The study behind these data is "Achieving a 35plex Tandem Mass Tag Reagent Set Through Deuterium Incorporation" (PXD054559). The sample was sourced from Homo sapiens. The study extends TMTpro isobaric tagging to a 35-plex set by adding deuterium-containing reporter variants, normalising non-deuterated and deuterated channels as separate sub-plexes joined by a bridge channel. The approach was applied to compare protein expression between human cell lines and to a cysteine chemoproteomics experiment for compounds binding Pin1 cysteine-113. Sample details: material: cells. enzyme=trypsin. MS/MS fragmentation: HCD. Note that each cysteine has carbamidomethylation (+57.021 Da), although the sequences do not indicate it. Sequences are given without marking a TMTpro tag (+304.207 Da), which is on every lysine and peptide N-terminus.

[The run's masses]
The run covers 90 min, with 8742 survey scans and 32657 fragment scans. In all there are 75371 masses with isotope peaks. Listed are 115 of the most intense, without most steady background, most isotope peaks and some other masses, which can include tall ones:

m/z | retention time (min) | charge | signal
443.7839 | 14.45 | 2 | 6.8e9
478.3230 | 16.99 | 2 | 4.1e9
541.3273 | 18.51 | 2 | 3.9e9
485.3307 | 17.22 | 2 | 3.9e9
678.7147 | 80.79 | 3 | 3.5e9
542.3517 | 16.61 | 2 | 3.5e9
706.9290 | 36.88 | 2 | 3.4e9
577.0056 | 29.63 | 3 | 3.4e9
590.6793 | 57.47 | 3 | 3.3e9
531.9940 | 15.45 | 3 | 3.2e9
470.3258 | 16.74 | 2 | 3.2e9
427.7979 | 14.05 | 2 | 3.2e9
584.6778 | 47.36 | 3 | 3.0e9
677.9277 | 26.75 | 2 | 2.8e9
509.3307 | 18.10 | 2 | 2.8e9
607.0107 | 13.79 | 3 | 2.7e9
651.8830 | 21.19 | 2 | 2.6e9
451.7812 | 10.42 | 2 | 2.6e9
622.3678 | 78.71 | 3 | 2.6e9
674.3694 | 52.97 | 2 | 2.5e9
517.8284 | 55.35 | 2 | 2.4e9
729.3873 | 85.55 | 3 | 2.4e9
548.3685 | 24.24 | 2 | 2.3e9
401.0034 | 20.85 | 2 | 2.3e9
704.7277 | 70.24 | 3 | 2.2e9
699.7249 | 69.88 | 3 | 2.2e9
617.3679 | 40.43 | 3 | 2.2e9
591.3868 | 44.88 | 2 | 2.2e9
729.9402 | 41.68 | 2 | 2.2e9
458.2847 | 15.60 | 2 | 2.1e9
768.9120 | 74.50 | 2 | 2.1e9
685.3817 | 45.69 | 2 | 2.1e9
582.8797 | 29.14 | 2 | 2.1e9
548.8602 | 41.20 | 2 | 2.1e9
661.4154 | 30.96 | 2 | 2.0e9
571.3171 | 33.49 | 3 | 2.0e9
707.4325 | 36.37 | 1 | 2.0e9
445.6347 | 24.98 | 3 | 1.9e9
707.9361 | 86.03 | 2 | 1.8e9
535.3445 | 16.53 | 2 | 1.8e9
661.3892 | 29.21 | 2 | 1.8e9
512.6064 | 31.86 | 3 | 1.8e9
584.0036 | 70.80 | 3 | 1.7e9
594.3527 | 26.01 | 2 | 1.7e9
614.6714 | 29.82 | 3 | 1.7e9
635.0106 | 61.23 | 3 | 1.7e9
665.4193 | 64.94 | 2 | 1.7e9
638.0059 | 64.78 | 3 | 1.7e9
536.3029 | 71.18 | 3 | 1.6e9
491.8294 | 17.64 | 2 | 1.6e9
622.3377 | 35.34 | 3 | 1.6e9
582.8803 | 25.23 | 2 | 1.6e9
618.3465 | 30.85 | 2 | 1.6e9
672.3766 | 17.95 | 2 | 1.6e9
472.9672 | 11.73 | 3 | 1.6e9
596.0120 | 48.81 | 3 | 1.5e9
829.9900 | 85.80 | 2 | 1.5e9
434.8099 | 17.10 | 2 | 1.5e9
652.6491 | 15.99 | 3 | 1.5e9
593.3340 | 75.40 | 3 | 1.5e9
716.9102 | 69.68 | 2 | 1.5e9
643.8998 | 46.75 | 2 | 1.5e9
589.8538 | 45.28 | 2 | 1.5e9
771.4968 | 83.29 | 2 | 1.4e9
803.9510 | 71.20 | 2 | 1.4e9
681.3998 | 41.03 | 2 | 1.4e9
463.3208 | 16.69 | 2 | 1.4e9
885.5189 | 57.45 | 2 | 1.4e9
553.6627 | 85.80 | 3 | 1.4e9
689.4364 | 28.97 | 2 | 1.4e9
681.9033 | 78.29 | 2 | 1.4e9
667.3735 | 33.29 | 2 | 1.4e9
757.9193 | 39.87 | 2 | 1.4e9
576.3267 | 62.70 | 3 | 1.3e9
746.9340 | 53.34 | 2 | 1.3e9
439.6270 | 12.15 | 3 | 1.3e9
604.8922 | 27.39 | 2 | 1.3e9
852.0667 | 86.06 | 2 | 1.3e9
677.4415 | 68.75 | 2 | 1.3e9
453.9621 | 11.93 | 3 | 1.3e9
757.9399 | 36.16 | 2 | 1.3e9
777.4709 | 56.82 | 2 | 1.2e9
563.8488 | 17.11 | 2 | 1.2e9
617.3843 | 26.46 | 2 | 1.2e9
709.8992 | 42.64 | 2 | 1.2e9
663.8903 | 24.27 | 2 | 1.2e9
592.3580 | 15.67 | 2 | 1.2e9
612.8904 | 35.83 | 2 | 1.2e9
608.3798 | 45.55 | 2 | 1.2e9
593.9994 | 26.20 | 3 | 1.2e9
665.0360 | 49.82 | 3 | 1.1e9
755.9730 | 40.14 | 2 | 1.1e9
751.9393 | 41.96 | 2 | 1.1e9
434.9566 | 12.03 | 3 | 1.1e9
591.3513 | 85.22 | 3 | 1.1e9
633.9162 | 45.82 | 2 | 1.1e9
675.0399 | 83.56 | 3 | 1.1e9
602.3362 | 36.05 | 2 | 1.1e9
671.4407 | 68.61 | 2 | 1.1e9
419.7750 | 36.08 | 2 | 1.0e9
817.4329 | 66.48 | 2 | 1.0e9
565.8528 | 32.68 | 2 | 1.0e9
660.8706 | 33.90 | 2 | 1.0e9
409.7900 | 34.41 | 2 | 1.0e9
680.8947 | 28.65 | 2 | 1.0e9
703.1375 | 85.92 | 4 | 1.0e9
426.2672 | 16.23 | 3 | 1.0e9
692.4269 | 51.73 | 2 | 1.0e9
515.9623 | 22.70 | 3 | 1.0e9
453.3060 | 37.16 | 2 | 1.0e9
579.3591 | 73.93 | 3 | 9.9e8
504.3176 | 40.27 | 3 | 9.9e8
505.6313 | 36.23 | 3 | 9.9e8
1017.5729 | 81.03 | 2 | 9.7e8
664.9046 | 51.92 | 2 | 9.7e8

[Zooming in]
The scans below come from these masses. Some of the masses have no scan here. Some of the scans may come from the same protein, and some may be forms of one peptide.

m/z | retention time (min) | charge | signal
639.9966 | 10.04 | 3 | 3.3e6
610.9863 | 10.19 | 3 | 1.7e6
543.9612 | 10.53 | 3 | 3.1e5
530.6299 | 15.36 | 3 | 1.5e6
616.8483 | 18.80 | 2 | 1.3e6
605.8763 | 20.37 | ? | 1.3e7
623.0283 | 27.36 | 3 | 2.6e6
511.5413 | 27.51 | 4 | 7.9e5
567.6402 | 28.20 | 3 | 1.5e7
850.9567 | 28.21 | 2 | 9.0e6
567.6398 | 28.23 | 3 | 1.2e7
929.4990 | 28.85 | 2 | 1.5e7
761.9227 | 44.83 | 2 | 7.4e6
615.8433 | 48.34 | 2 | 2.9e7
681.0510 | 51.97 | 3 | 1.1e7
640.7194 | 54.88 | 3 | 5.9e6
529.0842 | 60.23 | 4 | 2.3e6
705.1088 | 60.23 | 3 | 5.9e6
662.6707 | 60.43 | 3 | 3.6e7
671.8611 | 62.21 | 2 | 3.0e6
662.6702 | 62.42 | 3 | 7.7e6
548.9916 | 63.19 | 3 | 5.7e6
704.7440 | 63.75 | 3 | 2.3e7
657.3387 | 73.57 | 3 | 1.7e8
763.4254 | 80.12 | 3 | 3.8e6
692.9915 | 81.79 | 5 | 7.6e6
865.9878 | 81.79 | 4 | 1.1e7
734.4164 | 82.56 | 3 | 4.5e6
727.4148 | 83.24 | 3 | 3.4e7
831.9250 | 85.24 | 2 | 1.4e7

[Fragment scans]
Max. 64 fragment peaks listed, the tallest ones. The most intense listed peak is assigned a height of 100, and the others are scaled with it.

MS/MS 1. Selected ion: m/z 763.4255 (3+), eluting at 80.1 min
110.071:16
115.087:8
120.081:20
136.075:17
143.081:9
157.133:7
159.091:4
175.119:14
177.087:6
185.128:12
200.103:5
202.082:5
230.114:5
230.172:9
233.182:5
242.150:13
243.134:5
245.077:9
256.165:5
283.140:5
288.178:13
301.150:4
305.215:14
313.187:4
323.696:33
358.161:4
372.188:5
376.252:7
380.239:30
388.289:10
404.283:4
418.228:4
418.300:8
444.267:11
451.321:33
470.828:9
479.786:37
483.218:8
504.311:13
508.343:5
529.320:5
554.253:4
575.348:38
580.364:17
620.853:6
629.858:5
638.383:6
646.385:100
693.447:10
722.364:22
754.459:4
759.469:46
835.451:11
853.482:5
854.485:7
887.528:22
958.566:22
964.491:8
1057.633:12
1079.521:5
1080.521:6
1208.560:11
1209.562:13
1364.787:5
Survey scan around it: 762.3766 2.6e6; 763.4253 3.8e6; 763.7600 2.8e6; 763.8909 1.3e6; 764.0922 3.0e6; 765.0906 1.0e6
Suggested sequence: AQAALQAVNSVQSGNLALAAS, high
From: Polypyrimidine tract-binding protein 1 (PTBP1, P26599)
Fragment annotation: 177.087 [y2], 376.252 [b1], 504.311 [b2], 575.348 [b3], 646.385 [b4], 759.469 [b5], 887.528 [b6], 958.566 [b7], 1057.633 [b8], 230.114 [y3-H2O], 256.165 [int(AAL)], 283.140 [int(VNS-H2O)], 301.150 [int(VNS)], 313.187 [int(ALQ)], 372.188 [int(AVNS)], 305.215 [intact tag]

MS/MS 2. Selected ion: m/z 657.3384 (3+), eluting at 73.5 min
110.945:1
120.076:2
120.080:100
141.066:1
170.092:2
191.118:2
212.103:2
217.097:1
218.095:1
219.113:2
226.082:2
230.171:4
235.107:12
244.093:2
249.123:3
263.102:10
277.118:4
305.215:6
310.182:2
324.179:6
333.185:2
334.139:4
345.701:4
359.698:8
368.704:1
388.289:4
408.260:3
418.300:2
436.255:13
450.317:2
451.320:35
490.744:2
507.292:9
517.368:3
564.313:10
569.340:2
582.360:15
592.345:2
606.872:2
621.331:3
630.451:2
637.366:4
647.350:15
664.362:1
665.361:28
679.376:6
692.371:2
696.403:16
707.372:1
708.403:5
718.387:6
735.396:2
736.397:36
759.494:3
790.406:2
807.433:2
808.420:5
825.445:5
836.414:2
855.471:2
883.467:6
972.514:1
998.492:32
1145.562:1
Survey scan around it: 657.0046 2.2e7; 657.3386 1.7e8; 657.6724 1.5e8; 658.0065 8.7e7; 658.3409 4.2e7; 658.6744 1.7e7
Suggested sequence: MAGTAFDFENMK, very high
From: Rab GDP dissociation inhibitor alpha (GDI1, P31150)
Fragment annotation: 451.320 [y1], 582.360 [y2], 696.403 [y3], 825.445 [y4], 972.514 [y5], 436.255 [b1], 507.292 [b2], 564.313 [b3], 665.361 [b4], 736.397 [b5], 883.467 [b6], 998.492 [b7], 1145.562 [b8], 679.376 [y3-NH3], 807.433 [y4-H2O], 808.420 [y4-NH3], 647.350 [b4-H2O], 718.387 [b5-H2O], 408.260 [a1], 637.366 [a4], 708.403 [a5], 855.471 [a6], 191.118 [int(AF-CO)], 219.113 [int(AF)], 226.082 [int(EN-H2O)], 235.107 [int(FD-CO)], 244.093 [int(EN)], 249.123 [int(FE-CO)], 263.102 [int(FD)], 277.118 [int(FE)], 334.139 [int(AFD)], 120.080 [imm(F)], 305.215 [intact tag]

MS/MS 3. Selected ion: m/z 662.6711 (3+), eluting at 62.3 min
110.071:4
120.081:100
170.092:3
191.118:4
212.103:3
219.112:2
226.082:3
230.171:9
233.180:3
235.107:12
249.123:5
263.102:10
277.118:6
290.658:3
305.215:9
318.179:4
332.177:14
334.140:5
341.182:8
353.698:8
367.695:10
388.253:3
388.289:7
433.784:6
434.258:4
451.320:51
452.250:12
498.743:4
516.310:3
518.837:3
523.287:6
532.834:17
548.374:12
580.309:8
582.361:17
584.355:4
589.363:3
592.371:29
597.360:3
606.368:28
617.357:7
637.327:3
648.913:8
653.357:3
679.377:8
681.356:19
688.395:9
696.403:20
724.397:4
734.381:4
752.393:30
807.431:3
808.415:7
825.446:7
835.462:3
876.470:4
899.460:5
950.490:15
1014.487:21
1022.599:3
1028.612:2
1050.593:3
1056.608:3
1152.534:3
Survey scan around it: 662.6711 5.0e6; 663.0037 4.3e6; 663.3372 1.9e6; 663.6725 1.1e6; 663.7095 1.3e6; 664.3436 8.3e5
Relative to scan 2, the neutral mass is about 16.00 Da heavier. Recurring here: that scan's y1, y2, y3 and y4. Moved by the same mass: that scan's b1 to 452.250, b2 to 523.287, b3 to 580.309, b4 to 681.356, b5 to 752.393.
Suggested sequence: M[Oxidation]AGTAFDFENMK, very high
From: Rab GDP dissociation inhibitor alpha (GDI1, P31150)
Fragment annotation: 451.320 [y1], 582.361 [y2], 696.403 [y3], 825.446 [y4], 452.250 [b1], 523.287 [b2], 580.309 [b3], 681.356 [b4], 752.393 [b5], 899.460 [b6], 1014.487 [b7], 679.377 [y3-NH3], 807.431 [y4-H2O], 808.415 [y4-NH3], 516.310 [b3-CH4SO], 617.357 [b4-CH4SO], 688.395 [b5-CH4SO], 734.381 [b5-H2O], 835.462 [b6-CH4SO], 950.490 [b7-CH4SO], 653.357 [a4], 724.397 [a5], 191.118 [int(AF-CO)], 219.112 [int(AF)], 235.107 [int(FD-CO)], 249.123 [int(FE-CO)], 263.102 [int(FD)], 277.118 [int(FE)], 334.140 [int(AFD)], 120.081 [imm(F)], 305.215 [intact tag]

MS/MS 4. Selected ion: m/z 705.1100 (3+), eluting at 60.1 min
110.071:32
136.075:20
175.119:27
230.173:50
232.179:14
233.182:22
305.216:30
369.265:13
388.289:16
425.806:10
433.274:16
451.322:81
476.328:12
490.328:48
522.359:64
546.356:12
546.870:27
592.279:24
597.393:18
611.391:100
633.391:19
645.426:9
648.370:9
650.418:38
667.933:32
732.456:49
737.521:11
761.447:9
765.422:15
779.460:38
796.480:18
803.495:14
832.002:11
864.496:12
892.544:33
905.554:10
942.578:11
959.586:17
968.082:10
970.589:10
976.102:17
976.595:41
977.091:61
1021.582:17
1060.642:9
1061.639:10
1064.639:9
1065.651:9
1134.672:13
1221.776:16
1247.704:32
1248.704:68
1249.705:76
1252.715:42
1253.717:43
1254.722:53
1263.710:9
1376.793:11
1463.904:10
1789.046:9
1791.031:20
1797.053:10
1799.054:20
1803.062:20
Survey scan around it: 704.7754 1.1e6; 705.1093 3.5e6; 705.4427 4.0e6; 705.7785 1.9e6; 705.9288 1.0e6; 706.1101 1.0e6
Suggested sequence: KLELELEQAK, very high
From: Pre-mRNA cleavage complex 2 protein Pcf11 (PCF11, O94913)
Fragment annotation: 451.322 [y1], 522.359 [y2], 650.418 [y3], 779.460 [y4], 892.544 [y5], 1021.582 [y6], 1134.672 [y7], 1263.710 [y8], 1376.793 [y9], 737.521 [b1], 369.265 [b1^2+], 425.806 [b2^2+], 490.328 [b3^2+], 546.870 [b4^2+], 1221.776 [b5], 611.391 [b5^2+], 667.933 [b6^2+], 1463.904 [b7], 732.456 [b7^2+], 796.480 [b8^2+], 832.002 [b9^2+], 633.391 [y3-NH3], 761.447 [y4-H2O], 305.216 [intact tag]

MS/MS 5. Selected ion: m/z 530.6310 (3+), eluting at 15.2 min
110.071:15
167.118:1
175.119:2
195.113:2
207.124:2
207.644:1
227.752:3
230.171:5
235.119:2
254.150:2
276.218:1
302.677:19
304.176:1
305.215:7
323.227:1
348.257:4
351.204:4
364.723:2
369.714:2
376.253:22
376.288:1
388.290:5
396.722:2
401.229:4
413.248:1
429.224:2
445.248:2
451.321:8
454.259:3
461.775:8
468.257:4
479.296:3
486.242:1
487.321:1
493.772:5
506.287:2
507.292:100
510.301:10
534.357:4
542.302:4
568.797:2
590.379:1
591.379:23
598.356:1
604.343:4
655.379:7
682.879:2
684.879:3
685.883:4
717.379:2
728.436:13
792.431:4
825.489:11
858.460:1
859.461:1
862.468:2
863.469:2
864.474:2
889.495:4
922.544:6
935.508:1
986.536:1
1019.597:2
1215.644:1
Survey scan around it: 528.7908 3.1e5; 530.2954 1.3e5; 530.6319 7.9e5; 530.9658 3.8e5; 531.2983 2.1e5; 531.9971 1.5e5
Suggested sequence: AMPPPHGM[Oxidation]K, very high
From: SR-related and CTD-associated factor 4 (SCAF4, O95104)
Fragment annotation: 451.321 [y1], 598.356 [y2], 655.379 [y3], 792.431 [y4], 396.722 [y4^2+], 889.495 [y5], 445.248 [y5^2+], 986.536 [y6], 493.772 [y6^2+], 542.302 [y7^2+], 376.253 [b1], 507.292 [b2], 604.343 [b3], 935.508 [b6], 468.257 [b6^2+], 534.357 [y2-CH4SO], 591.379 [y3-CH4SO], 728.436 [y4-CH4SO], 364.723 [y4-CH4SO^2+], 825.489 [y5-CH4SO], 413.248 [y5-CH4SO^2+], 922.544 [y6-CH4SO], 461.775 [y6-CH4SO^2+], 1019.597 [y7-CH4SO], 510.301 [y7-CH4SO^2+], 348.257 [a1], 479.296 [a2], 167.118 [int(PP-CO)], 195.113 [int(PP)], 207.124 [int(PH-CO)], 235.119 [int(PH)], 429.224 [int(PPPH)], 110.071 [imm(H)], 305.215 [intact tag]

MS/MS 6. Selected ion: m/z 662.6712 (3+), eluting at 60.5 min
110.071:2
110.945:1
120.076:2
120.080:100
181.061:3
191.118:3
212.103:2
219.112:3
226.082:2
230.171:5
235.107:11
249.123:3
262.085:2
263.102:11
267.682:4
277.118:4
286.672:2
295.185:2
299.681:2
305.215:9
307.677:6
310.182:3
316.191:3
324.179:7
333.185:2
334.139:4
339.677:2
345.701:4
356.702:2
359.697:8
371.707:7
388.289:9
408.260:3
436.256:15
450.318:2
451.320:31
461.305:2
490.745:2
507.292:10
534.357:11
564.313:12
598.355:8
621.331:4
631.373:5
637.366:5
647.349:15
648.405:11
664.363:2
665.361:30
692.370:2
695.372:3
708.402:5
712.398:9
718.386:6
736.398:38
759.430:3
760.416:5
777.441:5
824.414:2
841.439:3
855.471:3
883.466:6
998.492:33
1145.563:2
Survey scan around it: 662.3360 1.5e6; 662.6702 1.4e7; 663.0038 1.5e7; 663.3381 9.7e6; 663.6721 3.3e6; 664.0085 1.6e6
Compared with scan 2, this peptide measures about 16.00 Da heavier. Shared peaks include that scan's b2, b3, b4, b5, b6, b7, b8 and y1. Moved by the same mass: that scan's y2 to 598.355, y3 to 712.398, y4 to 841.439.
Suggested sequence: MAGTAFDFENM[Oxidation]K, very high
From: Rab GDP dissociation inhibitor alpha (GDI1, P31150)
Fragment annotation: 451.320 [y1], 598.355 [y2], 299.681 [y2^2+], 712.398 [y3], 356.702 [y3^2+], 841.439 [y4], 436.256 [b1], 507.292 [b2], 564.313 [b3], 665.361 [b4], 736.398 [b5], 883.466 [b6], 998.492 [b7], 1145.563 [b8], 534.357 [y2-CH4SO], 267.682 [y2-CH4SO^2+], 695.372 [y3-NH3], 777.441 [y4-CH4SO], 824.414 [y4-NH3], 647.349 [b4-H2O], 718.386 [b5-H2O], 408.260 [a1], 637.366 [a4], 708.402 [a5], 855.471 [a6], 191.118 [int(AF-CO)], 219.112 [int(AF)], 235.107 [int(FD-CO)], 249.123 [int(FE-CO)], 262.085 [int(NM[Oxidation])], 263.102 [int(FD)], 277.118 [int(FE)], 334.139 [int(AFD)], 120.080 [imm(F)], 305.215 [intact tag]

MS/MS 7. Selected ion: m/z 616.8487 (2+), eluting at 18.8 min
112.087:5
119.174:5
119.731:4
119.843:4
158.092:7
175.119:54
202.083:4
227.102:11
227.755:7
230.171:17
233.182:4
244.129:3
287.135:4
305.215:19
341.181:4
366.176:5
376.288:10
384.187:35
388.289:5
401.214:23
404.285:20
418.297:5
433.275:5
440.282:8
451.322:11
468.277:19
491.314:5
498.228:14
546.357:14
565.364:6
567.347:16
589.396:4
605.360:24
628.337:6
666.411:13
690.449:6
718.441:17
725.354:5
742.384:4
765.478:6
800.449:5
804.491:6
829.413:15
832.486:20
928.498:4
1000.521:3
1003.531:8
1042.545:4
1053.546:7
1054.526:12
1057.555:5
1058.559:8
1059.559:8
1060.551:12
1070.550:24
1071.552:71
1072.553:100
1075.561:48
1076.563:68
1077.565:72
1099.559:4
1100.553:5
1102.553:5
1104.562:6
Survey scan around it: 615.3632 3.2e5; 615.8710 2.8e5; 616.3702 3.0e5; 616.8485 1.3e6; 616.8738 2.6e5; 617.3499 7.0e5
Suggested sequence: VSNLNPER, very high
From: Polypyrimidine tract-binding protein 1 (PTBP1, P26599)
Fragment annotation: 175.119 [y1], 401.214 [y3], 628.337 [y5], 742.384 [y6], 829.413 [y7], 404.285 [b1], 491.314 [b2], 605.360 [b3], 718.441 [b4], 832.486 [b5], 158.092 [y1-NH3], 287.135 [y2-NH3], 384.187 [y3-NH3], 498.228 [y4-NH3], 725.354 [y6-NH3], 376.288 [a1], 690.449 [a4], 804.491 [a5], 112.087 [imm(R-NH3)], 305.215 [intact tag]

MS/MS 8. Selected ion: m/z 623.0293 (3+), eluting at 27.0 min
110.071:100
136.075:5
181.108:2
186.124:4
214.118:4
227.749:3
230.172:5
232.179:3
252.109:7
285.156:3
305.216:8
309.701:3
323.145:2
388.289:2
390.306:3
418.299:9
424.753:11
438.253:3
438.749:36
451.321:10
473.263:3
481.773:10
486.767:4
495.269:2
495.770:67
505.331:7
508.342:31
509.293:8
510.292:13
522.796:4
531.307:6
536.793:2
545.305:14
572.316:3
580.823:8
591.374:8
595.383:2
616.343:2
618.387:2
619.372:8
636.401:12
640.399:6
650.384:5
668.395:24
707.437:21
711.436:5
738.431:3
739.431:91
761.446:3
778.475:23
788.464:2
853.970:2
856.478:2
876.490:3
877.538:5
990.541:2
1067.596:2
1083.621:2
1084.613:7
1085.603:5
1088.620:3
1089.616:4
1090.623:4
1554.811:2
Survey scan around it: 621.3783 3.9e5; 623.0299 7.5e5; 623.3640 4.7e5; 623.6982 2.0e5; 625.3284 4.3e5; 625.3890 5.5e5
Suggested sequence: ISYAHNVAAQGK, very high
From: Rab GDP dissociation inhibitor alpha (GDI1, P31150)
Fragment annotation: 451.321 [y1], 508.342 [y2], 636.401 [y3], 707.437 [y4], 778.475 [y5], 877.538 [y6], 418.299 [b1], 505.331 [b2], 668.395 [b3], 739.431 [b4], 876.490 [b5], 438.749 [b5^2+], 990.541 [b6], 495.770 [b6^2+], 545.305 [b7^2+], 580.823 [b8^2+], 616.343 [b9^2+], 618.387 [y3-H2O], 619.372 [y3-NH3], 761.446 [y5-NH3], 650.384 [b3-H2O], 486.767 [b6-H2O^2+], 536.793 [b7-NH3^2+], 572.316 [b8-NH3^2+], 390.306 [a1], 640.399 [a3], 711.436 [a4], 186.124 [int(NV-CO)], 214.118 [int(NV)], 252.109 [int(HN)], 285.156 [int(NVA)], 323.145 [int(AHN)], 110.071 [imm(H)], 136.075 [imm(Y)], 305.216 [intact tag]

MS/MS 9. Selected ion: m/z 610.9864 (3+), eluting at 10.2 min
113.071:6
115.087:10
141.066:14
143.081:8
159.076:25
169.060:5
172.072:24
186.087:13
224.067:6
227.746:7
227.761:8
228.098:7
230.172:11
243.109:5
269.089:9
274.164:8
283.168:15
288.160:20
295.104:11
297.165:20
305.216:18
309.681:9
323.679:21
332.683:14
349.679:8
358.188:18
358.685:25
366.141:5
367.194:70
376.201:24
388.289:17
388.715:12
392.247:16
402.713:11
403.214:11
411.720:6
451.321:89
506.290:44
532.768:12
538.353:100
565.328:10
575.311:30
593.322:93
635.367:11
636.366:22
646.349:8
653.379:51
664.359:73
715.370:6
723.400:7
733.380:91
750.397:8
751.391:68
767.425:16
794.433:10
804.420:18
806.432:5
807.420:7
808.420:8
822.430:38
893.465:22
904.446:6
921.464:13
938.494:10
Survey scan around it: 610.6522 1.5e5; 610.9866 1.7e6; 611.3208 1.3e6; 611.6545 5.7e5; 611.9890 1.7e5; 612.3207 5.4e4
Suggested sequence: SNSASAANGNDSK, very high
From: Polypyrimidine tract-binding protein 1 (PTBP1, P26599)
Fragment annotation: 451.321 [y1], 538.353 [y2], 653.379 [y3], 767.425 [y4], 938.494 [y6], 392.247 [b1], 506.290 [b2], 593.322 [b3], 664.359 [b4], 751.391 [b5], 822.430 [b6], 893.465 [b7], 635.367 [y3-H2O], 750.397 [y4-NH3], 806.432 [y5-H2O], 807.420 [y5-NH3], 921.464 [y6-NH3], 575.311 [b3-H2O], 646.349 [b4-H2O], 733.380 [b5-H2O], 804.420 [b6-H2O], 565.328 [a3], 636.366 [a4], 723.400 [a5], 794.433 [a6], 115.087 [int(AA-CO)], 141.066 [int(SA-H2O)], 143.081 [int(AA)], 159.076 [int(SA)], 172.072 [int(NG)], 186.087 [int(AN)], 243.109 [int(ANG)], 305.216 [intact tag]

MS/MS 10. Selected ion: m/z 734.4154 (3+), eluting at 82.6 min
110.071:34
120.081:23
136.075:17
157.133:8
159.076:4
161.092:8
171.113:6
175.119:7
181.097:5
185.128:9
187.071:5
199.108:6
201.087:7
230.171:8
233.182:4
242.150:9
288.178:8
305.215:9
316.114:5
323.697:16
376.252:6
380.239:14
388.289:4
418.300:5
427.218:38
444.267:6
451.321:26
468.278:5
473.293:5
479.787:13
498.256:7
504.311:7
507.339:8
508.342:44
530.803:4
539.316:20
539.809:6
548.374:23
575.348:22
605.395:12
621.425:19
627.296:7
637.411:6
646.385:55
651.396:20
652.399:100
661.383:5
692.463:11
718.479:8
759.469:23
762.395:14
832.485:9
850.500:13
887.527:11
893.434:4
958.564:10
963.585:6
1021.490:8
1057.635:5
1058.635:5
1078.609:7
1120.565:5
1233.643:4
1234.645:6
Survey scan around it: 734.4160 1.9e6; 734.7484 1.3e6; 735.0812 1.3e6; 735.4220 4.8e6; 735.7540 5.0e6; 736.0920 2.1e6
Compared with scan 1, the neutral mass is about 87.03 Da lighter. The peaks in common include scan 1's b1, b2, b3, b4, b5, b6, b7 and b8.
Suggested sequence: AQAALQAVNSVQSGNLALAA, high
From: Polypyrimidine tract-binding protein 1 (PTBP1, P26599)
Fragment annotation: 161.092 [y2], 376.252 [b1], 504.311 [b2], 575.348 [b3], 646.385 [b4], 759.469 [b5], 887.527 [b6], 958.564 [b7], 1057.635 [b8], 305.215 [intact tag], 1058.635 [b8 iso1]

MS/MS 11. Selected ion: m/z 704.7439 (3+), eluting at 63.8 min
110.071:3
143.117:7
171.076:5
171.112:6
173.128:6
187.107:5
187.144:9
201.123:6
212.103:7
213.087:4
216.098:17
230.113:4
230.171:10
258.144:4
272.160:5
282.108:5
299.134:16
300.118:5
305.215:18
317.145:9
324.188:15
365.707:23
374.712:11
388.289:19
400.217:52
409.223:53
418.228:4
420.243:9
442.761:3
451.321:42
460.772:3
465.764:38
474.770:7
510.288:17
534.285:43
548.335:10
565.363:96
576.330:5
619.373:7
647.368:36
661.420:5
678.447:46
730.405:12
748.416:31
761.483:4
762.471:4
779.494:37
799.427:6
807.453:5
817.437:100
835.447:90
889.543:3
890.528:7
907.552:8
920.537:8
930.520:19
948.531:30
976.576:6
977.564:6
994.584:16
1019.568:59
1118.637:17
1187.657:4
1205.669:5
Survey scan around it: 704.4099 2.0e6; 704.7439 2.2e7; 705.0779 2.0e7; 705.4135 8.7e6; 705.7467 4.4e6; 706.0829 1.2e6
Suggested sequence: DNLTSIAVSQTLNK, very high
From: WD repeat-containing protein 19 (WDR19, Q8NEZ3)
Fragment annotation: 451.321 [y1], 565.363 [y2], 678.447 [y3], 779.494 [y4], 907.552 [y5], 994.584 [y6], 420.243 [b1], 534.285 [b2], 647.368 [b3], 748.416 [b4], 835.447 [b5], 948.531 [b6], 1019.568 [b7], 1118.637 [b8], 1205.669 [b9], 548.335 [y2-NH3], 661.420 [y3-NH3], 761.483 [y4-H2O], 762.471 [y4-NH3], 889.543 [y5-H2O], 890.528 [y5-NH3], 976.576 [y6-H2O], 977.564 [y6-NH3], 730.405 [b4-H2O], 817.437 [b5-H2O], 930.520 [b6-H2O], 1187.657 [b9-H2O], 619.373 [a3], 807.453 [a5], 920.537 [a6], 143.117 [int(AV-CO)], 171.112 [int(AV)], 173.128 [int(SI-CO)], 187.107 [int(VS)], 201.123 [int(SI)], 212.103 [int(QT-H2O)], 216.098 [int(SQ)], 230.113 [int(QT)], 258.144 [int(AVS)], 272.160 [int(SIA)], 299.134 [int(SQT-H2O)], 317.145 [int(SQT)], 305.215 [intact tag]

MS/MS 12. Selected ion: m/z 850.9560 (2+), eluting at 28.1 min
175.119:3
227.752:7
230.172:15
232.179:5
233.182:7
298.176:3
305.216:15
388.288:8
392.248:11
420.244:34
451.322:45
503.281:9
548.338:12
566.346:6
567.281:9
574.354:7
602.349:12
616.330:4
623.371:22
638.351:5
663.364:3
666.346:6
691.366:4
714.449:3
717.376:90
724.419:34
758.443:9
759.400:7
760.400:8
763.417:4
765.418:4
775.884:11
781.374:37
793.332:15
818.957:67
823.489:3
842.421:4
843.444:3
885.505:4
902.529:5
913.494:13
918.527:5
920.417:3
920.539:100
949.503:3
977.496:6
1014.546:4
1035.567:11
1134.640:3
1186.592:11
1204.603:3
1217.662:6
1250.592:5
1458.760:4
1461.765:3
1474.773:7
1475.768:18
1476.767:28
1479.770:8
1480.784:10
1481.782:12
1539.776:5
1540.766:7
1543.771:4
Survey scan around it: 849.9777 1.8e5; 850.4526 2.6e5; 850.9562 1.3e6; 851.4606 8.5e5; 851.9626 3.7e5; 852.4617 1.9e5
Suggested sequence: DM[Oxidation]VDPVTGDK, very high
From: Nitric oxide synthase-interacting protein (NOSIP, Q9Y314)
Fragment annotation: 451.322 [y1], 566.346 [y2], 623.371 [y3], 724.419 [y4], 823.489 [y5], 920.539 [y6], 1035.567 [y7], 1134.640 [y8], 420.244 [b1], 567.281 [b2], 666.346 [b3], 781.374 [b4], 977.496 [b6], 1250.592 [b9], 548.338 [y2-H2O], 902.529 [y6-H2O], 503.281 [b2-CH4SO], 602.349 [b3-CH4SO], 717.376 [b4-CH4SO], 913.494 [b6-CH4SO], 1014.546 [b7-CH4SO], 1186.592 [b9-CH4SO], 392.248 [a1], 638.351 [a3], 949.503 [a6], 818.957 [precursor-CH4SO^2+], 298.176 [int(PVT)], 305.216 [intact tag]

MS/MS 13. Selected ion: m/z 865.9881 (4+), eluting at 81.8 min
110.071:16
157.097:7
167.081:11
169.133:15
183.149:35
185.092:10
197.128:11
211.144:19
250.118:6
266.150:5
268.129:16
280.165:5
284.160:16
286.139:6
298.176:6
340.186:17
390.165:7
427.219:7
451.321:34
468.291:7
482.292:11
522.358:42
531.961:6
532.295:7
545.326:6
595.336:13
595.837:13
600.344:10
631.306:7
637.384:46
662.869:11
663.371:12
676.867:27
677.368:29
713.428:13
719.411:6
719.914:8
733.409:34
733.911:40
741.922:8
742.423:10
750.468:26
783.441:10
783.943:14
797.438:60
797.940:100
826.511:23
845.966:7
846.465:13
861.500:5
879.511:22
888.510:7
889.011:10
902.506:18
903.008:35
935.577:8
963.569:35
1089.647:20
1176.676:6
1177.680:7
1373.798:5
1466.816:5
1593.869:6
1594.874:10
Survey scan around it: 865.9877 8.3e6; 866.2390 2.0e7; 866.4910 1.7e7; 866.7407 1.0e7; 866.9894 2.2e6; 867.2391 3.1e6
Suggested sequence: TGHILHPEYLQPLPSTPVSPIELDAK, very high
From: Zinc finger protein 503 (ZNF503, Q96F45)
Fragment annotation: 451.321 [y1], 522.358 [y2], 637.384 [y3], 750.468 [y4], 879.511 [y5], 1089.647 [y7], 545.326 [y7^2+], 1176.676 [y8], 600.344 [b3], 713.428 [b4], 826.511 [b5], 963.569 [b6], 482.292 [b6^2+], 595.336 [b8^2+], 676.867 [b9^2+], 733.409 [b10^2+], 1593.869 [b11], 797.438 [b11^2+], 531.961 [b11^3+], 845.966 [b12^2+], 902.506 [b13^2+], 663.371 [b15^3+], 935.577 [a6], 157.097 [int(PS-CO)], 167.081 [int(PS-H2O)], 169.133 [int(PV-CO)], 183.149 [int(PL-CO)], 185.092 [int(PS)], 197.128 [int(PV)], 211.144 [int(PL)], 266.150 [int(PVS-H2O)], 268.129 [int(PST-H2O)], 280.165 [int(LPS-H2O)], 284.160 [int(PVS)], 286.139 [int(PST)], 298.176 [int(LPS)], 340.186 [int(PIE)], 390.165 [int(PEY)], 427.219 [int(SPIE)], 631.306 [int(PEYLQ)], 110.071 [imm(H)], 532.295 [b11^3+ iso1], 595.837 [b8^2+ iso1], 677.368 [b9^2+ iso1], 733.911 [b10^2+ iso1], 797.940 [b11^2+ iso1], 846.465 [b12^2+ iso1], 903.008 [b13^2+ iso1], 1177.680 [y8 iso1], 1594.874 [b11 iso1]

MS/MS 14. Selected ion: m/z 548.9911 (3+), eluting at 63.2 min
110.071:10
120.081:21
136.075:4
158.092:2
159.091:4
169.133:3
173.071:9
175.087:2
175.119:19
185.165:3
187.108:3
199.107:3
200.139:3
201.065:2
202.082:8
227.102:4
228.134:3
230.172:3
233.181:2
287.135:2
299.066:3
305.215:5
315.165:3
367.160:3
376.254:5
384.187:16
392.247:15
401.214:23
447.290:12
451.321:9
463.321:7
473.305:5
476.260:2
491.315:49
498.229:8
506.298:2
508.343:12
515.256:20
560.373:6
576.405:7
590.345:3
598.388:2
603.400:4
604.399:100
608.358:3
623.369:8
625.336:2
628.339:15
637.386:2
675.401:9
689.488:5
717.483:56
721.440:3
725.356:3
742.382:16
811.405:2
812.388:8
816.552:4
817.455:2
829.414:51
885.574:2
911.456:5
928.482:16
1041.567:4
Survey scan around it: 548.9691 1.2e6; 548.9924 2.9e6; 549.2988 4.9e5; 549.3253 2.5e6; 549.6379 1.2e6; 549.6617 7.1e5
Relative to scan 7, this peptide measures about 412.27 Da heavier. Recurring here: scan 7's y1, y3, y5, y6 and y7. Shifted by that mass: scan 7's b1 to 816.552 (b5 here).
Suggested sequence: SVLLVSNLNPER, very high
From: Polypyrimidine tract-binding protein 1 (PTBP1, P26599)
Fragment annotation: 175.119 [y1], 401.214 [y3], 515.256 [y4], 628.339 [y5], 742.382 [y6], 829.414 [y7], 928.482 [y8], 1041.567 [y9], 392.247 [b1], 491.315 [b2], 604.399 [b3], 717.483 [b4], 816.552 [b5], 158.092 [y1-NH3], 287.135 [y2-NH3], 384.187 [y3-NH3], 498.229 [y4-NH3], 725.356 [y6-NH3], 811.405 [y7-H2O], 812.388 [y7-NH3], 911.456 [y8-NH3], 473.305 [b2-H2O], 885.574 [b6-H2O], 463.321 [a2], 576.405 [a3], 689.488 [a4], 187.108 [int(VS)], 199.107 [int(PE-CO)], 200.139 [int(NL-CO)], 202.082 [int(SN)], 227.102 [int(PE)], 228.134 [int(NL)], 315.165 [int(SNL)], 305.215 [intact tag]

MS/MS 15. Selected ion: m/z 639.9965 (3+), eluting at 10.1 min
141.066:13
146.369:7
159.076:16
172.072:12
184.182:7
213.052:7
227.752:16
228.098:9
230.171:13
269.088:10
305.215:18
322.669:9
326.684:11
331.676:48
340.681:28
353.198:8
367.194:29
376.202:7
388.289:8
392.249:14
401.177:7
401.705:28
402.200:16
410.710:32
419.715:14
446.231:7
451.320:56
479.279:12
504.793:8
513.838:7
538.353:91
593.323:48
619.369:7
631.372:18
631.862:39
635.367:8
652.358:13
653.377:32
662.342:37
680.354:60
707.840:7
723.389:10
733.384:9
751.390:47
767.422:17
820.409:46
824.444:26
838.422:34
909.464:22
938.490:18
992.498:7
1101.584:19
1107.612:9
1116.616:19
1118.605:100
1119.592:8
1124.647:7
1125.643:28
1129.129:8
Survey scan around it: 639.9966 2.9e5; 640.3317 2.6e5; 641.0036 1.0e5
Against scan 9, this peptide measures about 87.03 Da heavier. The peaks in common include scan 9's b1, y1, y2, y3, y4 and y6. Moved by the same mass: scan 9's b2 to 593.323 (b3 here), b3 to 680.354 (b4 here), b4 to 751.390 (b5 here), b5 to 838.422 (b6 here), b6 to 909.464 (b7 here).
Suggested sequence: SSNSASAANGNDSK, very high
From: Polypyrimidine tract-binding protein 1 (PTBP1, P26599)
Fragment annotation: 451.320 [y1], 538.353 [y2], 653.377 [y3], 767.422 [y4], 824.444 [y5], 938.490 [y6], 392.249 [b1], 479.279 [b2], 593.323 [b3], 680.354 [b4], 751.390 [b5], 838.422 [b6], 909.464 [b7], 635.367 [y3-H2O], 992.498 [y7-NH3], 662.342 [b4-H2O], 733.384 [b5-H2O], 820.409 [b6-H2O], 652.358 [a4], 141.066 [int(SA-H2O)], 159.076 [int(SA)], 172.072 [int(NG)], 305.215 [intact tag]

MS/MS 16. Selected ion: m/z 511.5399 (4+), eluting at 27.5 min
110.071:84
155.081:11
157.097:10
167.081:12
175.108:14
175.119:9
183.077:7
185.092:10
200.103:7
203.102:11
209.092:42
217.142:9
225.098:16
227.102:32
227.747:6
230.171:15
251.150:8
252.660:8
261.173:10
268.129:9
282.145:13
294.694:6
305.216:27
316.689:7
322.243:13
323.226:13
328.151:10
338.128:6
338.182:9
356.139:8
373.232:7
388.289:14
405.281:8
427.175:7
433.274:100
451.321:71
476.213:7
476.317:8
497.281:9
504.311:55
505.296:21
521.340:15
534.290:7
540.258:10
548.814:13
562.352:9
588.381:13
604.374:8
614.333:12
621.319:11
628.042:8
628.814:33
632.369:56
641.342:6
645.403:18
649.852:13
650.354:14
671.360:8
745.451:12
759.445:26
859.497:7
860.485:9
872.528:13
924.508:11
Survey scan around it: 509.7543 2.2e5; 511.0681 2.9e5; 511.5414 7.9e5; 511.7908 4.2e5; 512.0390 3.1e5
Suggested sequence: QAQLAMSHLNGHK, very high
From: Polypyrimidine tract-binding protein 1 (PTBP1, P26599)
Fragment annotation: 451.321 [y1], 588.381 [y2], 294.694 [y2^2+], 645.403 [y3], 759.445 [y4], 872.528 [y5], 505.296 [y6^2+], 548.814 [y7^2+], 614.333 [y8^2+], 649.852 [y9^2+], 433.274 [b1], 504.311 [b2], 632.369 [b3], 745.451 [b4], 641.342 [y9-NH3^2+], 405.281 [a1], 476.317 [a2], 604.374 [a3], 200.103 [int(AQ)], 225.098 [int(SH)], 251.150 [int(HL)], 338.128 [int(MSH-H2O)], 338.182 [int(SHL)], 356.139 [int(MSH)], 427.175 [int(AMSH)], 110.071 [imm(H)], 305.216 [intact tag], 650.354 [y9^2+ iso1]

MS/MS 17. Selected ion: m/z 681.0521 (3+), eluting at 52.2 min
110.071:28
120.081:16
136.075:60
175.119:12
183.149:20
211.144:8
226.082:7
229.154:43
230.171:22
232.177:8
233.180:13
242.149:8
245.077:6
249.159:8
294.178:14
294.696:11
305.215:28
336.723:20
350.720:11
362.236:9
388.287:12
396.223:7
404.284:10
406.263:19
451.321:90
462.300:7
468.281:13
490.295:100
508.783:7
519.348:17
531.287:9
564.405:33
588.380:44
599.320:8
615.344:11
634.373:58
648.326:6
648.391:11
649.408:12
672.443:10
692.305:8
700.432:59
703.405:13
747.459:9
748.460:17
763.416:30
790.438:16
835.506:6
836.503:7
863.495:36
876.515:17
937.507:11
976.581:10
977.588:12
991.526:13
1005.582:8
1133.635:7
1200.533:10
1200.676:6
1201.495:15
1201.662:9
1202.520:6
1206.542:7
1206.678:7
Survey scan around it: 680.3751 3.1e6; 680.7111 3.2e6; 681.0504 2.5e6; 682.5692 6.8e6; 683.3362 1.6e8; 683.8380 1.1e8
Suggested sequence: GQPIYIQFSN[Deamidated]HK, very high
From: Polypyrimidine tract-binding protein 1 (PTBP1, P26599)
Fragment annotation: 451.321 [y1], 588.380 [y2], 294.696 [y2^2+], 703.405 [y3], 790.438 [y4], 937.507 [y5], 362.236 [b1], 490.295 [b2], 700.432 [b4], 863.495 [b5], 976.581 [b6], 462.300 [a2], 835.506 [a5], 183.149 [int(PI-CO)], 211.144 [int(PI)], 242.149 [int(IQ)], 110.071 [imm(H)], 120.081 [imm(F)], 136.075 [imm(Y)], 305.215 [intact tag], 977.588 [b6 iso1]

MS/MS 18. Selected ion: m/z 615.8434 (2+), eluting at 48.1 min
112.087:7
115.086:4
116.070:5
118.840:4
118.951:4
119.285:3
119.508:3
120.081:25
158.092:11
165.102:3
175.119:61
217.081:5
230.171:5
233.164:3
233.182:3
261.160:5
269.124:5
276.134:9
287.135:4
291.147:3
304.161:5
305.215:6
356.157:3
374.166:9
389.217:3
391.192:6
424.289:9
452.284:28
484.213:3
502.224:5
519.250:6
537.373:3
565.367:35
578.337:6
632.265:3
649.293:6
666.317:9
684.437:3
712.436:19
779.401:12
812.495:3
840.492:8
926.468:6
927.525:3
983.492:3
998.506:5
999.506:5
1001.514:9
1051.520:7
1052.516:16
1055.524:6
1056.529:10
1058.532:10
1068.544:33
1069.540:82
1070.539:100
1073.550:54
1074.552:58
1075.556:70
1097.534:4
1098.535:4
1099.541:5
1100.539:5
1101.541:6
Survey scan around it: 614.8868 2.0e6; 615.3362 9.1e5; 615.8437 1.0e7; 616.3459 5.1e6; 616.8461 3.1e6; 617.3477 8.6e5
Suggested sequence: FIFQSER, very high
From: Integrator complex subunit 5 (INTS5, Q6P9B9)
Fragment annotation: 175.119 [y1], 304.161 [y2], 391.192 [y3], 519.250 [y4], 666.317 [y5], 779.401 [y6], 452.284 [b1], 565.367 [b2], 712.436 [b3], 840.492 [b4], 927.525 [b5], 158.092 [y1-NH3], 287.135 [y2-NH3], 374.166 [y3-NH3], 502.224 [y4-NH3], 649.293 [y5-NH3], 424.289 [a1], 537.373 [a2], 684.437 [a3], 812.495 [a4], 389.217 [int(IFQ)], 112.087 [imm(R-NH3)], 120.081 [imm(F)], 305.215 [intact tag]

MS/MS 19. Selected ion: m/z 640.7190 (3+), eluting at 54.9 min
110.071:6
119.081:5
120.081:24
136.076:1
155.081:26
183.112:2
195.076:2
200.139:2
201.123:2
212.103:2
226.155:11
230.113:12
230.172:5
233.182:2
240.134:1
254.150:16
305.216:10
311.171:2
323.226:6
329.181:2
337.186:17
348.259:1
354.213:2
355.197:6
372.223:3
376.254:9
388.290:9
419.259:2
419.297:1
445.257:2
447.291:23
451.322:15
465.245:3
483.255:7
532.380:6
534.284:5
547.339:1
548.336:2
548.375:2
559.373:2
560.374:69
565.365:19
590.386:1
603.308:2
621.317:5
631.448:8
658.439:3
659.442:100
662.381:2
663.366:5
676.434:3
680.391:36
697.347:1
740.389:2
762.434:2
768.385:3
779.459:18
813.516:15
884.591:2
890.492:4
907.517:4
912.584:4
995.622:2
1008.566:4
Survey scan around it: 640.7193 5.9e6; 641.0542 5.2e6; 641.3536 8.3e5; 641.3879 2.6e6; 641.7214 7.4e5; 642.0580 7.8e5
Suggested sequence: AALVPGVTQVDNK, very high
From: Ribosome assembly protein METTL17, mitochondrial (METTL17, Q9H7H0)
Fragment annotation: 451.322 [y1], 565.365 [y2], 680.391 [y3], 779.459 [y4], 907.517 [y5], 1008.566 [y6], 376.254 [b1], 447.291 [b2], 560.374 [b3], 659.442 [b4], 813.516 [b6], 912.584 [b7], 548.336 [y2-NH3], 662.381 [y3-H2O], 663.366 [y3-NH3], 762.434 [y4-NH3], 890.492 [y5-NH3], 445.257 [y5-H2O^2+], 995.622 [b8-H2O], 348.259 [a1], 419.297 [a2], 532.380 [a3], 631.448 [a4], 884.591 [a7], 155.081 [int(PG)], 183.112 [int(VT-H2O)], 201.123 [int(VT)], 212.103 [int(TQ-H2O)], 230.113 [int(TQ)], 254.150 [int(VPG)], 311.171 [int(VTQ-H2O)], 329.181 [int(VTQ)], 355.197 [int(PGVT)], 483.255 [int(PGVTQ)], 305.216 [intact tag]

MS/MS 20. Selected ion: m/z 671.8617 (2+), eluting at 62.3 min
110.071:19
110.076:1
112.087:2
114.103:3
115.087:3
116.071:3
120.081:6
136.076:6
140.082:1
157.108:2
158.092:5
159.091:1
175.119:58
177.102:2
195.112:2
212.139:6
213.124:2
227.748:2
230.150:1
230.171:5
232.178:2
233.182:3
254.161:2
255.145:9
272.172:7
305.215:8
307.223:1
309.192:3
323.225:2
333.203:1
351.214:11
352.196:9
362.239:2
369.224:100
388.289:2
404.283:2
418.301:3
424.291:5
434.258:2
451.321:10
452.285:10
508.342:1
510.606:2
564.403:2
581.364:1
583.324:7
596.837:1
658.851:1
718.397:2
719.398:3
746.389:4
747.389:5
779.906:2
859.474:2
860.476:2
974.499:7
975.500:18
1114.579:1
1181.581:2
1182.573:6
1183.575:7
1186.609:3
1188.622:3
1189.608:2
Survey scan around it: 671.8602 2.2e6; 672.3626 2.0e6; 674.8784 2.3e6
Suggested sequence: FMYLDPPR, high
From: Centrosome and spindle pole-associated protein 1 (CSPP1, Q1MSJ5)
Fragment annotation: 175.119 [y1], 272.172 [y2], 369.224 [y3], 452.285 [b1], 583.324 [b2], 746.389 [b3], 859.474 [b4], 974.499 [b5], 157.108 [y1-H2O], 158.092 [y1-NH3], 254.161 [y2-H2O], 255.145 [y2-NH3], 351.214 [y3-H2O], 352.196 [y3-NH3], 424.291 [a1], 718.397 [a3], 195.112 [int(PP)], 112.087 [imm(R-NH3)], 120.081 [imm(F)], 136.076 [imm(Y)], 305.215 [intact tag], 860.476 [b4 iso1]

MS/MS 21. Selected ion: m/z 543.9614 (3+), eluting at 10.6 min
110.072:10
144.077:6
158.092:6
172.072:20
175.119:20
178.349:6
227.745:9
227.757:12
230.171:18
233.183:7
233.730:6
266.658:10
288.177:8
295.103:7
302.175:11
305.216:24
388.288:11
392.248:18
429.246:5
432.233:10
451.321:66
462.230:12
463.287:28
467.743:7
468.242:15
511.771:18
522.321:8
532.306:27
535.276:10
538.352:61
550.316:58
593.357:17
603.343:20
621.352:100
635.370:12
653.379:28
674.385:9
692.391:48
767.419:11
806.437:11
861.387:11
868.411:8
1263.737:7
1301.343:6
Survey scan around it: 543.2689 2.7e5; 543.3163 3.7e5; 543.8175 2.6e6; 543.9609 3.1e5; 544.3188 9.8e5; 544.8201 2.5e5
Compared with scan 9, this peptide measures about 201.08 Da lighter. Shared peaks include scan 9's b1, y1, y2, y3 and y4. Moved by the same mass: scan 9's b4 to 463.287 (b2 here), b5 to 550.316 (b3 here), b6 to 621.352 (b4 here), b7 to 692.391 (b5 here).
Suggested sequence: SASAANGNDSK, very high
From: Polypyrimidine tract-binding protein 1 (PTBP1, P26599)
Fragment annotation: 451.321 [y1], 538.352 [y2], 653.379 [y3], 767.419 [y4], 392.248 [b1], 463.287 [b2], 550.316 [b3], 621.352 [b4], 692.391 [b5], 806.437 [b6], 635.370 [y3-H2O], 532.306 [b3-H2O], 603.343 [b4-H2O], 674.385 [b5-H2O], 522.321 [a3], 593.357 [a4], 144.077 [int(NG-CO)], 172.072 [int(NG)], 305.216 [intact tag]

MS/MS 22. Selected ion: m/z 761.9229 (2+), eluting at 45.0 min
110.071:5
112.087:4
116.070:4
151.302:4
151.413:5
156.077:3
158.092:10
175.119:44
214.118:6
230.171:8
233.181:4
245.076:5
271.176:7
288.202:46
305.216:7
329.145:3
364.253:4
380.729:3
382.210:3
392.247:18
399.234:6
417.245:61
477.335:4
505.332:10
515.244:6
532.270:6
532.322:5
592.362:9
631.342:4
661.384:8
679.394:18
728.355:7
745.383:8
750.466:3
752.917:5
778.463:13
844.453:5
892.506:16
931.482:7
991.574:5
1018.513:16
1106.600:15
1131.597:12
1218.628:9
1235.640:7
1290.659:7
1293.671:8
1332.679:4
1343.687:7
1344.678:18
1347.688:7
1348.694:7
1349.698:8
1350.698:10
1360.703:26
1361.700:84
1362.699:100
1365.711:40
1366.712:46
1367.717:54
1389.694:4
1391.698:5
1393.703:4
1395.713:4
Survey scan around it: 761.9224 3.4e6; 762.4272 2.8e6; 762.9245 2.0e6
Suggested sequence: SISSVNVDELR, very high
From: Centrosome and spindle pole-associated protein 1 (CSPP1, Q1MSJ5)
Fragment annotation: 175.119 [y1], 288.202 [y2], 417.245 [y3], 532.270 [y4], 631.342 [y5], 745.383 [y6], 844.453 [y7], 931.482 [y8], 1018.513 [y9], 1131.597 [y10], 392.247 [b1], 505.332 [b2], 592.362 [b3], 679.394 [b4], 778.463 [b5], 892.506 [b6], 991.574 [b7], 1106.600 [b8], 1235.640 [b9], 158.092 [y1-NH3], 271.176 [y2-NH3], 399.234 [y3-H2O], 515.244 [y4-NH3], 728.355 [y6-NH3], 661.384 [b4-H2O], 364.253 [a1], 477.335 [a2], 750.466 [a5], 752.917 [precursor-H2O^2+], 214.118 [int(VN)], 245.076 [int(DE)], 329.145 [int(NVD)], 112.087 [imm(R-NH3)], 305.216 [intact tag]

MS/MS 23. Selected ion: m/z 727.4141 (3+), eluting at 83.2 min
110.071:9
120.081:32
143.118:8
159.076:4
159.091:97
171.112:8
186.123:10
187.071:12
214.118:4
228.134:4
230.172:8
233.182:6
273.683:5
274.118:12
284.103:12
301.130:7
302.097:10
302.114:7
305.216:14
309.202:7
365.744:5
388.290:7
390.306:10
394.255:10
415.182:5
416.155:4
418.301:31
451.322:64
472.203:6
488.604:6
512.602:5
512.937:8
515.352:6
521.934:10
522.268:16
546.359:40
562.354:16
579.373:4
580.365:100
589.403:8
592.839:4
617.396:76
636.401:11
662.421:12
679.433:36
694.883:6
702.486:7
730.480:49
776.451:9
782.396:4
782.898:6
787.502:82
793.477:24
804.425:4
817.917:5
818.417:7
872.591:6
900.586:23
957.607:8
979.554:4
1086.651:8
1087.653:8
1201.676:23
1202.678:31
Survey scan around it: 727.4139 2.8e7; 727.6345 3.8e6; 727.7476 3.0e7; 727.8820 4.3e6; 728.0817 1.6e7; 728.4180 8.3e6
Suggested sequence: IQALGLGEDWNVEK, very high
From: Procollagen-lysine,2-oxoglutarate 5-dioxygenase 1 (PLOD1, Q02809)
Fragment annotation: 451.322 [y1], 580.365 [y2], 679.433 [y3], 793.477 [y4], 979.554 [y5], 418.301 [b1], 546.359 [b2], 617.396 [b3], 730.480 [b4], 787.502 [b5], 900.586 [b6], 957.607 [b7], 1086.651 [b8], 1201.676 [b9], 562.354 [y2-H2O], 776.451 [y4-NH3], 390.306 [a1], 589.403 [a3], 702.486 [a4], 872.591 [a6], 143.118 [int(LG-CO)], 159.076 [int(GE-CO)], 171.112 [int(LG)], 186.123 [int(NV-CO)], 187.071 [int(GE)], 214.118 [int(NV)], 228.134 [int(GLG)], 274.118 [int(DW-CO)], 301.130 [int(WN)], 302.097 [int(GED)], 302.114 [int(DW)], 415.182 [int(LGED)], 416.155 [int(DWN)], 159.091 [imm(W)], 305.216 [intact tag], 1087.653 [b8 iso1], 1202.678 [b9 iso1]

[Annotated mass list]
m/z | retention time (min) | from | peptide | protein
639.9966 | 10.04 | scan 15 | SSNSASAANGNDSK | PTBP1
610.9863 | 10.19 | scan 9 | SNSASAANGNDSK | PTBP1
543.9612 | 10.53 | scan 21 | SASAANGNDSK | PTBP1
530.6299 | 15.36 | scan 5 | AMPPPHGM[Oxidation]K | SCAF4
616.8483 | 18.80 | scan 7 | VSNLNPER | PTBP1
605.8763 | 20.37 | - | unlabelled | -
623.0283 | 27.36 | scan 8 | ISYAHNVAAQGK | GDI1
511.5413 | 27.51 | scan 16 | QAQLAMSHLNGHK | PTBP1
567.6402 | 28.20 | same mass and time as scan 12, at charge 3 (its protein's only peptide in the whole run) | DM[Oxidation]VDPVTGDK | NOSIP (rests on one peptide)
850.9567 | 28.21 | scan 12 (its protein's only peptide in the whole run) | DM[Oxidation]VDPVTGDK | NOSIP (rests on one peptide)
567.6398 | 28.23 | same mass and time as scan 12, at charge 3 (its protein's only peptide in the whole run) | DM[Oxidation]VDPVTGDK | NOSIP (rests on one peptide)
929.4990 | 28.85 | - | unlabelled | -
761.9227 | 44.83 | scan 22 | SISSVNVDELR | CSPP1
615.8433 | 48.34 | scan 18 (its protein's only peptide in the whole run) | FIFQSER | INTS5 (rests on one peptide)
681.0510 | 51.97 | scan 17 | GQPIYIQFSN[Deamidated]HK | PTBP1
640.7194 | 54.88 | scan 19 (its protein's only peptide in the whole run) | AALVPGVTQVDNK | METTL17 (rests on one peptide)
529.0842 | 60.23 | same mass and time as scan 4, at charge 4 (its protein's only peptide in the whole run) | KLELELEQAK | PCF11 (rests on one peptide)
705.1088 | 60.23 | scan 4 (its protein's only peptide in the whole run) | KLELELEQAK | PCF11 (rests on one peptide)
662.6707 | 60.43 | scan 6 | MAGTAFDFENM[Oxidation]K | GDI1
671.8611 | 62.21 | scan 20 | FMYLDPPR | CSPP1
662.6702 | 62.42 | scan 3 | M[Oxidation]AGTAFDFENMK | GDI1
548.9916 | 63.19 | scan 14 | SVLLVSNLNPER | PTBP1
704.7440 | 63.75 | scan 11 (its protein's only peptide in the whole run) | DNLTSIAVSQTLNK | WDR19 (rests on one peptide)
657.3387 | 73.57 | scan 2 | MAGTAFDFENMK | GDI1
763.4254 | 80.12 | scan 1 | AQAALQAVNSVQSGNLALAAS | PTBP1
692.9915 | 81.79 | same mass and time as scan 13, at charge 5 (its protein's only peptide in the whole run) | TGHILHPEYLQPLPSTPVSPIELDAK | ZNF503 (rests on one peptide)
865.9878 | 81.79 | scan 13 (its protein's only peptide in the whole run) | TGHILHPEYLQPLPSTPVSPIELDAK | ZNF503 (rests on one peptide)
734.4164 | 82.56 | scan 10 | AQAALQAVNSVQSGNLALAA | PTBP1
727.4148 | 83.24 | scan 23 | IQALGLGEDWNVEK | PLOD1
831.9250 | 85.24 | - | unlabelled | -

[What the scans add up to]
- Scans 1, 7, 9, 10, 14, 15, 16, 17 and 21: 9 peptides of Polypyrimidine tract-binding protein 1 (PTBP1, P26599). These scans cover residues 32-45, 123-134, 147-167, 363-374 and 412-424 of its 557 residues.
- Scans 2, 3, 6 and 8: 2 peptides of Rab GDP dissociation inhibitor alpha (GDI1, P31150). These scans cover residues 337-348 and 424-435 of its 447 residues.
- Scans 20 and 22: 2 peptides of Centrosome and spindle pole-associated protein 1 (CSPP1, Q1MSJ5). These scans cover residues 1029-1036 and 1156-1166 of its 1256 residues.